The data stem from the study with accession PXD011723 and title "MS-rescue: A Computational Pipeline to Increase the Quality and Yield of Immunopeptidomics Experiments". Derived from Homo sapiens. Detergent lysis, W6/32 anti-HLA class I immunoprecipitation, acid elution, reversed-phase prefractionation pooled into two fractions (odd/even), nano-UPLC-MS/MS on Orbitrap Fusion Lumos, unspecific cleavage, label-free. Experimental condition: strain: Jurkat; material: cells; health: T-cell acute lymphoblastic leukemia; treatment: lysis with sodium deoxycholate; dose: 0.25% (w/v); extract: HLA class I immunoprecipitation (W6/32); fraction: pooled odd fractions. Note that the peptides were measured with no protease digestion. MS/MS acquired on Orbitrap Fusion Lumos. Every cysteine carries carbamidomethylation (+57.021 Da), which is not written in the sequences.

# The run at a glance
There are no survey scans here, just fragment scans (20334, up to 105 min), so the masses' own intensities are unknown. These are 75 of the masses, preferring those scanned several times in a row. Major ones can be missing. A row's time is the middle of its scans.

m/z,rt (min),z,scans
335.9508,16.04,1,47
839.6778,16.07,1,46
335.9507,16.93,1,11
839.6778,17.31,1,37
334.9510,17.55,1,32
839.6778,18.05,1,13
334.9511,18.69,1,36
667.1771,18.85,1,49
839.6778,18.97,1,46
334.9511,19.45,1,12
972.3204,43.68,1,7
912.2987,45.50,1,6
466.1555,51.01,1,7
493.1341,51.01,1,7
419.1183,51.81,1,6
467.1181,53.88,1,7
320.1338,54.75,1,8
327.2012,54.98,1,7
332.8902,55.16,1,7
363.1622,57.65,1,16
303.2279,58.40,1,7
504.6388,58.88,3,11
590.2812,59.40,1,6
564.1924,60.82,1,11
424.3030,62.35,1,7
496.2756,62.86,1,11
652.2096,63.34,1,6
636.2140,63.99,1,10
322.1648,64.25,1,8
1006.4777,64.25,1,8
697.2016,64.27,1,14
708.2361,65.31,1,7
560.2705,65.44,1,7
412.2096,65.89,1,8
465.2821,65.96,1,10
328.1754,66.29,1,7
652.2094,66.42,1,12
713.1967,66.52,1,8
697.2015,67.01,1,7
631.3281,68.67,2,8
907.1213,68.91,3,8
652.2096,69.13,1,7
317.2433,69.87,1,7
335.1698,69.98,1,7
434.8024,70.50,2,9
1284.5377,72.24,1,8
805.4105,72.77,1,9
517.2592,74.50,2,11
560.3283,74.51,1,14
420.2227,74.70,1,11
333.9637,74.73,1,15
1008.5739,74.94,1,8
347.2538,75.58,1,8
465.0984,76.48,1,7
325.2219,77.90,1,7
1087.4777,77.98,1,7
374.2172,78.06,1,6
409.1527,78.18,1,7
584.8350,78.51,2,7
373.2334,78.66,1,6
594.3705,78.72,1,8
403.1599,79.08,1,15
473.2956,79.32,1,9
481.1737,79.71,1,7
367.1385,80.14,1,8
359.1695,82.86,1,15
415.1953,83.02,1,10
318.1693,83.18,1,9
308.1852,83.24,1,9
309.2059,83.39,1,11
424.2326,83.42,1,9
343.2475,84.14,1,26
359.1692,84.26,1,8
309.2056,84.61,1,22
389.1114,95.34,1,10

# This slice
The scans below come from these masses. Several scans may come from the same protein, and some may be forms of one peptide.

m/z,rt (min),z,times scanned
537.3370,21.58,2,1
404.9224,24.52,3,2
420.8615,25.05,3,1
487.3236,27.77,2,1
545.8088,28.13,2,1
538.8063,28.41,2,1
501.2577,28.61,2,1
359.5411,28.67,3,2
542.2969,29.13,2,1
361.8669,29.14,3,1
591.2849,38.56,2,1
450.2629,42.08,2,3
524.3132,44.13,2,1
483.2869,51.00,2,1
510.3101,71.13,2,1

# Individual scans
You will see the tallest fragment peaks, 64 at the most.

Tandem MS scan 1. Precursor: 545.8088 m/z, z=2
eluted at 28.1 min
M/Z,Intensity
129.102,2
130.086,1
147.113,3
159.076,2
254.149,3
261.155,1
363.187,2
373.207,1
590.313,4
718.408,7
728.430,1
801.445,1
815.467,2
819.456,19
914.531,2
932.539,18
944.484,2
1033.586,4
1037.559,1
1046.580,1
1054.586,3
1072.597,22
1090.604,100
Ions assigned: 147.113 is y1, 363.187 is y3, 590.313 is y5, 718.408 is y6, 819.456 is y7, 932.539 is y8, 1033.586 is y9, 159.076 is b2, 373.207 is b4, 728.430 is b7, 815.467 is b8, 129.102 is y1-H2O, 130.086 is y1-NH3, 801.445 is y7-H2O, 914.531 is y8-H2O, 254.149 is b3-H2O, 1090.604 is p
Peptide call: GTLTKNLSEK
ID confidence: 99%
Source protein: Rap guanine nucleotide exchange factor 6 (RAPGEF6, Q8TEU7)

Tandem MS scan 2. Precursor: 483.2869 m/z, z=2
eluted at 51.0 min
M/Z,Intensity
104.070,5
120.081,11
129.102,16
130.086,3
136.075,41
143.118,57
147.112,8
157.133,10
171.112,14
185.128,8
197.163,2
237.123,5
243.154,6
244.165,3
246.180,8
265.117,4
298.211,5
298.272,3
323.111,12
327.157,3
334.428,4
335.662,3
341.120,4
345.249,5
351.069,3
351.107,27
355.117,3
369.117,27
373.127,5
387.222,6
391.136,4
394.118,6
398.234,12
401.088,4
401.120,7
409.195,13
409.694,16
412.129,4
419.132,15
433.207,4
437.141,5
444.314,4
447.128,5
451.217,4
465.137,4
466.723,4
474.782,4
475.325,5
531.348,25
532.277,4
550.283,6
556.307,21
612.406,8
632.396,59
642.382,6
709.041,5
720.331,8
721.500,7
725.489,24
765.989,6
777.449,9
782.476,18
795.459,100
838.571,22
Ions assigned: 147.112 is y1, 246.180 is y2, 345.249 is y3, 444.314 is y4, 531.348 is y5, 632.396 is y6, 795.459 is y7, 398.234 is y7++, 171.112 is b2, 129.102 is y1-H2O, 130.086 is y1-NH3, 777.449 is y7-H2O, 143.118 is a2, 237.123 is int. YT-CO, 265.117 is int. YT, 298.211 is int. VVV, 387.222 is int. TSVV, 451.217 is int. YTSV, 136.075 is imm(Y)
Peptide call: GLYTSVVVK
ID confidence: 99%
Source protein: CMP-sialic acid transporter (SLC35A1, P78382)

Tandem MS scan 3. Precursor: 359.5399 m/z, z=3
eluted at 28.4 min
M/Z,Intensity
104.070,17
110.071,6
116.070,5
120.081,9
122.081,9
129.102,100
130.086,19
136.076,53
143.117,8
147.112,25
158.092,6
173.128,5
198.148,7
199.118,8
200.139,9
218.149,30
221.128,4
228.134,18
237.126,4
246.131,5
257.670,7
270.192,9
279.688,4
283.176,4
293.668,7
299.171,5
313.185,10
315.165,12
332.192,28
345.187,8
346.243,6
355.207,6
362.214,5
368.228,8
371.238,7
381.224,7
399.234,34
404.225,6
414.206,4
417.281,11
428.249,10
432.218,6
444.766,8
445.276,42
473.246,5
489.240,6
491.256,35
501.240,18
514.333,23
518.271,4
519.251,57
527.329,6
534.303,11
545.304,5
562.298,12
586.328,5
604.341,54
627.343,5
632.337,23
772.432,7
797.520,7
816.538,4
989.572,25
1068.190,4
Ions assigned: 147.112 is y1, 218.149 is y2, 332.192 is y3, 445.276 is y4, 444.766 is y8++, 989.572 is y9, 345.187 is b3, 432.218 is b4, 519.251 is b5, 632.337 is b6, 129.102 is y1-H2O, 130.086 is y1-NH3, 200.139 is y2-H2O, 315.165 is y3-NH3, 428.249 is y4-NH3, 414.206 is b4-H2O, 501.240 is b5-H2O, 404.225 is a4, 491.256 is a5, 604.341 is a6, 299.171 is int. LNA
Peptide call: STRSSILNAK
ID confidence: 99%
Source protein: MORC family CW-type zinc finger protein 3 (MORC3, Q14149)

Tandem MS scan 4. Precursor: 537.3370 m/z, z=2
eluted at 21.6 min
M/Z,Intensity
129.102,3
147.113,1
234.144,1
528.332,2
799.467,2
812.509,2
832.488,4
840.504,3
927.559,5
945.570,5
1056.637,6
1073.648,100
Ions assigned: 147.113 is y1, 832.488 is y7, 945.570 is y8, 799.467 is b7, 927.559 is b8, 129.102 is y1-H2O, 528.332 is p-H2O++
Peptide call: KLSKDNLKK
ID confidence: 90%
Source protein: U3 small nucleolar RNA-associated protein 18 homolog (UTP18, Q9Y5J1)

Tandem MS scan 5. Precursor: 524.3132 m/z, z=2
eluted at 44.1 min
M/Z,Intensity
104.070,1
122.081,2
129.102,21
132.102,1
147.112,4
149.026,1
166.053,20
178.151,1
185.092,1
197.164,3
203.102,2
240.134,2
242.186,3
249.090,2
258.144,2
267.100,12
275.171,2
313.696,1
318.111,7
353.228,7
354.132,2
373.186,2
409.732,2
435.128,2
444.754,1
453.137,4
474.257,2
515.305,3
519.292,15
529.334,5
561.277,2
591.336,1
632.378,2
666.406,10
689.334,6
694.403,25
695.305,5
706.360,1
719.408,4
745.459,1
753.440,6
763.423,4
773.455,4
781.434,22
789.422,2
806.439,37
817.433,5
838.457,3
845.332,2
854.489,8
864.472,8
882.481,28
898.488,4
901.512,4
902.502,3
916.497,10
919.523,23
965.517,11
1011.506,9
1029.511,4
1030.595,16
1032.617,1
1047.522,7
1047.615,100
Ions assigned: 147.112 is y1, 275.171 is y2, 519.292 is y4, 632.378 is y5, 719.408 is y6, 806.439 is y7, 919.523 is y8, 242.186 is b2, 529.334 is b5, 313.696 is b6++, 773.455 is b7, 901.512 is b8, 129.102 is y1-H2O, 258.144 is y2-NH3, 902.502 is y8-NH3, 745.459 is a7, 515.305 is p-H2O++, 1047.615 is p, 373.186 is int. PFQ
Peptide call: KLSSLPFQK
ID confidence: 99%
Source protein: Nuclear transport factor 2 (NUTF2, P61970)

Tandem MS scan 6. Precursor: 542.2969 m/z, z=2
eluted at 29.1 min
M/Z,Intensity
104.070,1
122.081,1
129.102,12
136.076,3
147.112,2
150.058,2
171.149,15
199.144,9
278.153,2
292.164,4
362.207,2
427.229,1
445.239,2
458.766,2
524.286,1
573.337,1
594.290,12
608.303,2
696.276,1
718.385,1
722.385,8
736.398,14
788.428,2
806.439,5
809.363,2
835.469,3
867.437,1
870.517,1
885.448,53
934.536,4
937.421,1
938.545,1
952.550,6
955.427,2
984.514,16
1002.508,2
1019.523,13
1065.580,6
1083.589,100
Ions assigned: 150.058 is y1, 278.153 is y2, 594.290 is y6, 722.385 is y7, 885.448 is y8, 984.514 is y9, 199.144 is b2, 362.207 is b3, 806.439 is b8, 934.536 is b9, 867.437 is y8-H2O, 788.428 is b8-H2O, 458.766 is b9-H2O++, 171.149 is a2, 1083.589 is p, 292.164 is int. YK, 136.076 is imm(Y)
Peptide call: VVYKGTGTKM
ID confidence: 99%
Source protein: Serine/threonine-protein kinase SBK1 (SBK1, Q52WX2)

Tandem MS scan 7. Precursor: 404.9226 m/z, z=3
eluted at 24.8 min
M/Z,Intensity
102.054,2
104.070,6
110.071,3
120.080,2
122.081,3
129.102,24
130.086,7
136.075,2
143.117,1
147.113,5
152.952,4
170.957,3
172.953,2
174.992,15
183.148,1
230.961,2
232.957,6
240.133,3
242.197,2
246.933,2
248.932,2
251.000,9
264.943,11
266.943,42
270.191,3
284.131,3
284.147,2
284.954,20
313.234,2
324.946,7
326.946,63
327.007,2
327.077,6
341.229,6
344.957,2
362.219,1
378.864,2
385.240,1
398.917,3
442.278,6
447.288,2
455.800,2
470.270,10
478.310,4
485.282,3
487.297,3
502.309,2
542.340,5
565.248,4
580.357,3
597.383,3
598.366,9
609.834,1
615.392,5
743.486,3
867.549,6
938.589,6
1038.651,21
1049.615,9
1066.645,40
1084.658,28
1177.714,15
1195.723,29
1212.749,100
Ions assigned: 147.113 is y1, 502.309 is y4, 615.392 is y5, 743.486 is y6, 270.191 is b2, 341.229 is b3, 470.270 is b4, 598.366 is b5, 867.549 is b7, 938.589 is b8, 1066.645 is b9, 129.102 is y1-H2O, 130.086 is y1-NH3, 485.282 is y4-NH3, 580.357 is b5-H2O, 1049.615 is b9-NH3, 242.197 is a2, 313.234 is a3, 442.278 is a4, 1038.651 is a9, 398.917 is p-H2O+++, 1212.749 is p, 102.054 is imm(E)
Peptide call: RLAEKLRAQK
ID confidence: 99%
Source protein: Pseudouridylate synthase RPUSD4, mitochondrial (RPUSD4, Q96CM3)

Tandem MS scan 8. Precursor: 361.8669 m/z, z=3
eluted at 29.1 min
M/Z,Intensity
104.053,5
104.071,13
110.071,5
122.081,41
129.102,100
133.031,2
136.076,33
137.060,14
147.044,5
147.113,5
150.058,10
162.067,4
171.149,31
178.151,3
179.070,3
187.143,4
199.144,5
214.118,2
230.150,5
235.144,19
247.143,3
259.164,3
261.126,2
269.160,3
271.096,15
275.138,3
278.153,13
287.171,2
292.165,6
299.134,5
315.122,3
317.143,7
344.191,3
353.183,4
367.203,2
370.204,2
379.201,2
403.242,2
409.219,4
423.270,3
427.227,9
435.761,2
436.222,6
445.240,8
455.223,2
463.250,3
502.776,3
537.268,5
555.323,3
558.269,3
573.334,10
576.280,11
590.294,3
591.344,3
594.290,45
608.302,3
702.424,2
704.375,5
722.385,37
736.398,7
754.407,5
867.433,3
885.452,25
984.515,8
Same neutral mass as scan 6, in a different charge state and at about the same time. Shared peaks include that scan's b2, y1, y2, y6, y7, y8 and y9.
Ions assigned: 150.058 is y1, 278.153 is y2, 379.201 is y3, 436.222 is y4, 537.268 is y5, 594.290 is y6, 722.385 is y7, 885.452 is y8, 984.515 is y9, 199.144 is b2, 261.126 is y2-NH3, 576.280 is y6-H2O, 704.375 is y7-H2O, 353.183 is y7-NH3++, 867.433 is y8-H2O, 171.149 is a2, 230.150 is int. TK, 269.160 is int. KGT-H2O, 287.171 is int. KGT, 292.165 is int. YK, 317.143 is int. GTGT, 344.191 is int. KGTG, 104.053 is imm(M), 136.076 is imm(Y)
Peptide call: VVYKGTGTKM
ID confidence: 99%
Source protein: Serine/threonine-protein kinase SBK1 (SBK1, Q52WX2)

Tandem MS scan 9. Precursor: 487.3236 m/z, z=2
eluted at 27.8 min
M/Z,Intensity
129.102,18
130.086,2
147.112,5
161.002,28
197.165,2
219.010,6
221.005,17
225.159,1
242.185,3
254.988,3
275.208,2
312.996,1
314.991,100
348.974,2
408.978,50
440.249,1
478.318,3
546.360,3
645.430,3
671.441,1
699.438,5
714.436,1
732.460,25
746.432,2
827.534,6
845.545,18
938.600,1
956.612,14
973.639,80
Ions assigned: 147.112 is y1, 275.208 is y2, 546.360 is y5, 645.430 is y6, 732.460 is y7, 845.545 is y8, 242.185 is b2, 699.438 is b7, 827.534 is b8, 129.102 is y1-H2O, 130.086 is y1-NH3, 225.159 is b2-NH3, 671.441 is a7, 478.318 is p-H2O++, 973.639 is p
Peptide call: KLSVGTLKK
ID confidence: 85%
Could also be: KLSEKLKK, probability 10%
Another sequence also explains some of the peaks.
Source protein: Pseudouridylate synthase RPUSD4, mitochondrial (RPUSD4, Q96CM3)

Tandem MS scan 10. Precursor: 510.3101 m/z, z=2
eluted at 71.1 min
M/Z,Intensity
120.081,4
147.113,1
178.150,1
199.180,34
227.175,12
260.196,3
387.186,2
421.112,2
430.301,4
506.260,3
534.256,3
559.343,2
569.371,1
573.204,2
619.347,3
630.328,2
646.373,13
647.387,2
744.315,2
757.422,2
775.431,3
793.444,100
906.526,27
Ions assigned: 147.113 is y1, 260.196 is y2, 430.301 is y4, 559.343 is y5, 646.373 is y6, 793.444 is y7, 906.526 is y8, 227.175 is b2, 775.431 is y7-H2O, 199.180 is a2, 387.186 is int. SEGL, 120.081 is imm(F)
Peptide call: ILFSEGLIK
ID confidence: 99%
Source protein: Exosome RNA helicase MTR4 (MTREX, P42285)

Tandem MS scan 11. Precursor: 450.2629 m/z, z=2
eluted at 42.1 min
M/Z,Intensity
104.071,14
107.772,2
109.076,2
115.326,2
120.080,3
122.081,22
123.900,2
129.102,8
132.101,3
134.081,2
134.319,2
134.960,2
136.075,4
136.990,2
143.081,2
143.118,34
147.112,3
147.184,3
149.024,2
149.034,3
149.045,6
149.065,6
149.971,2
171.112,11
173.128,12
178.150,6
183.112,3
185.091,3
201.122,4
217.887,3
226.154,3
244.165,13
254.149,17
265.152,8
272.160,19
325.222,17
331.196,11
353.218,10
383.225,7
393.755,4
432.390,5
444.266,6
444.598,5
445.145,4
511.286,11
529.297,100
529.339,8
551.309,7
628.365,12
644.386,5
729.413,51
Ions assigned: 147.112 is y1, 244.165 is y2, 331.196 is y3, 529.297 is y5, 265.152 is y5++, 628.365 is y6, 729.413 is y7, 171.112 is b2, 272.160 is b3, 129.102 is y1-H2O, 226.154 is y2-H2O, 511.286 is y5-H2O, 254.149 is b3-H2O, 353.218 is b4-H2O, 143.118 is a2, 173.128 is int. TV-CO, 183.112 is int. TV-H2O, 185.091 is int. SP, 201.122 is int. TV
Peptide call: GLTVPTSPK
ID confidence: 99%
Source protein: Programmed cell death protein 4 (PDCD4, Q53EL6)

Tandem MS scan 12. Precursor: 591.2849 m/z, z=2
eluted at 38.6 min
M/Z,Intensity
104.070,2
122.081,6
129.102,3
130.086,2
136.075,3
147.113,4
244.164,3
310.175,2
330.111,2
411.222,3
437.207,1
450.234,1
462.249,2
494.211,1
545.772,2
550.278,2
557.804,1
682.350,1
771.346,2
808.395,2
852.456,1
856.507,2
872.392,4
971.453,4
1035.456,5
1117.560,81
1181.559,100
Ions assigned: 147.113 is y1, 310.175 is y2, 411.222 is y3, 682.350 is y5, 852.456 is y7, 462.249 is y8++, 330.111 is b3, 771.346 is b7, 872.392 is b8, 1035.456 is b9, 129.102 is y1-H2O, 130.086 is y1-NH3, 808.395 is b8-CH4SO, 971.453 is b9-CH4SO, 1181.559 is p, 136.075 is imm(Y)
Peptide call: [-17.0265]-QM[+15.9949]AGLRDTYK
ID confidence: 90%
Source protein: Kinetochore protein Spc25 (SPC25, Q9HBM1)

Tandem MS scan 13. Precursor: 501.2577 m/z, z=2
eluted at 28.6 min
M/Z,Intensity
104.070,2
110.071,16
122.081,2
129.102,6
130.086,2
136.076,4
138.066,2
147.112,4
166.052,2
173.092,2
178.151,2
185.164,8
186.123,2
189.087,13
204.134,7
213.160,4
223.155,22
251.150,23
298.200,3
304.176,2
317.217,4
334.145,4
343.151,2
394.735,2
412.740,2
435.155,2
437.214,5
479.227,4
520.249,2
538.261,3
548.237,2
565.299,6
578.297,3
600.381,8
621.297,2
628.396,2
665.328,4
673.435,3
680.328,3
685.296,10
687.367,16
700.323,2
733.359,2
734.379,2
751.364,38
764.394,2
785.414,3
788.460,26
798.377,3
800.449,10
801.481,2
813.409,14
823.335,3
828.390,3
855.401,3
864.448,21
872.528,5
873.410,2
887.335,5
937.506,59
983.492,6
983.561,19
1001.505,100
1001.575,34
Ions assigned: 147.112 is y1, 204.134 is y2, 317.217 is y3, 565.299 is y5, 680.328 is y6, 751.364 is y7, 864.448 is y8, 251.150 is b2, 437.214 is b4, 538.261 is b5, 685.296 is b6, 343.151 is b6++, 798.377 is b7, 855.401 is b8, 129.102 is y1-H2O, 130.086 is y1-NH3, 186.123 is y2-H2O, 687.367 is y7-CH4SO, 733.359 is y7-H2O, 800.449 is y8-CH4SO, 304.176 is b3-H2O, 520.249 is b5-H2O, 621.297 is b6-CH4SO, 334.145 is b6-H2O++, 734.379 is b7-CH4SO, 223.155 is a2, 1001.505 is p, 435.155 is int. ADTM[+15.9949], 110.071 is imm(H)
Peptide call: HLADTM[+15.9949]IGK
ID confidence: 99%
Source protein: Spindlin-1 (SPIN1, Q9Y657)
Apparently also in the isolation window: ATYSVGM[+15.9949]QK (2+, m/z 500.74): 173.092 is b2, 479.227 is y4, 578.297 is y5, 665.328 is y6, 828.390 is y7

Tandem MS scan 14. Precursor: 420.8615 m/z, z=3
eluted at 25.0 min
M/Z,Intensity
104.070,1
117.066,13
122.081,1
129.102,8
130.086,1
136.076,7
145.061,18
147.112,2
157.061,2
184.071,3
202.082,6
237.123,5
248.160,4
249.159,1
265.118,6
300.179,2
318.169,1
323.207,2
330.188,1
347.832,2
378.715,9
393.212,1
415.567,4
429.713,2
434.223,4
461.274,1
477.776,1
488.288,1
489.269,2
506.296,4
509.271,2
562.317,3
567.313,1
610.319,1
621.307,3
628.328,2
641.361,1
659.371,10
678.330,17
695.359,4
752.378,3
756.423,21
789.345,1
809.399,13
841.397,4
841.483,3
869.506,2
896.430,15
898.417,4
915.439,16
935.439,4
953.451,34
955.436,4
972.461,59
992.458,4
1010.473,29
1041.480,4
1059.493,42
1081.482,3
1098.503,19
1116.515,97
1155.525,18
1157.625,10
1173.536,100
Ions assigned: 695.359 is y6, 429.713 is y7++, 915.439 is y8, 972.461 is y9, 1059.493 is y10, 1116.515 is y11, 1173.536 is y12, 145.061 is b2, 202.082 is b3, 621.307 is y5-NH3, 678.330 is y6-NH3, 841.397 is y7-NH3, 898.417 is y8-NH3, 955.436 is y9-NH3, 1041.480 is y10-H2O, 1098.503 is y11-H2O, 1155.525 is y12-H2O, 184.071 is b3-H2O, 117.066 is a2, 136.076 is imm(Y)
Peptide call: SGGSGGYGGRSRY
ID confidence: 98%
Source protein: Heterogeneous nuclear ribonucleoproteins A2/B1 (HNRNPA2B1, P22626)
Apparently also in the isolation window: KTYIPPKGETK (3+, m/z 421.24): 147.112 is y1, 248.160 is y2, 393.212 is b3, 434.223 is y4, 506.296 is b4, 562.317 is y5, 659.371 is y6, 756.423 is y7, 869.506 is y8

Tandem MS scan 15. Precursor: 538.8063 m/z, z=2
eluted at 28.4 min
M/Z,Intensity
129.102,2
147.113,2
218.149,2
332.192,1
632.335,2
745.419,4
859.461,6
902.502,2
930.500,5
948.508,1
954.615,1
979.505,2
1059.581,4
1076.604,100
The same neutral mass as scan 3, at another charge and at about the same time. The peaks in common include that scan's b6, y1, y2 and y3.
Ions assigned: 147.113 is y1, 218.149 is y2, 332.192 is y3, 632.335 is b6, 745.419 is b7, 859.461 is b8, 930.500 is b9, 129.102 is y1-H2O, 902.502 is a9, 1076.604 is p
Peptide call: STRSSILNAK
ID confidence: 90%
Source protein: MORC family CW-type zinc finger protein 3 (MORC3, Q14149)

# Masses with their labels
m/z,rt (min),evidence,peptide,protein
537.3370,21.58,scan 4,KLSKDNLKK,UTP18
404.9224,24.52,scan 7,RLAEKLRAQK,RPUSD4
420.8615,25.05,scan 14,SGGSGGYGGRSRY,HNRNPA2B1
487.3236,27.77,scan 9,KLSVGTLKK,RPUSD4
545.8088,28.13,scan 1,GTLTKNLSEK,RAPGEF6
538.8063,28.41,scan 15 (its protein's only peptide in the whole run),STRSSILNAK,MORC3 (rests on one peptide)
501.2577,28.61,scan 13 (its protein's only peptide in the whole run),HLADTM[+15.9949]IGK,SPIN1 (rests on one peptide)
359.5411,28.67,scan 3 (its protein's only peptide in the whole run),STRSSILNAK,MORC3 (rests on one peptide)
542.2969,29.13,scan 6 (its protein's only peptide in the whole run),VVYKGTGTKM,SBK1 (rests on one peptide)
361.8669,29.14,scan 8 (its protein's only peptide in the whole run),VVYKGTGTKM,SBK1 (rests on one peptide)
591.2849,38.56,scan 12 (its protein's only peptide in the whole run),[-17.0265]-QM[+15.9949]AGLRDTYK,SPC25 (rests on one peptide)
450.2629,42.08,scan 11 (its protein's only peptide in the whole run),GLTVPTSPK,PDCD4 (rests on one peptide)
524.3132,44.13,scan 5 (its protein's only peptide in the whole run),KLSSLPFQK,NUTF2 (rests on one peptide)
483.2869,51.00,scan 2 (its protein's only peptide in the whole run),GLYTSVVVK,SLC35A1 (rests on one peptide)
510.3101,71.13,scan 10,ILFSEGLIK,MTREX

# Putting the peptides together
- Scans 7 and 9: 2 peptides of Pseudouridylate synthase RPUSD4, mitochondrial (RPUSD4, Q96CM3). These scans cover residues 45-54 and 299-307 of its 377 residues.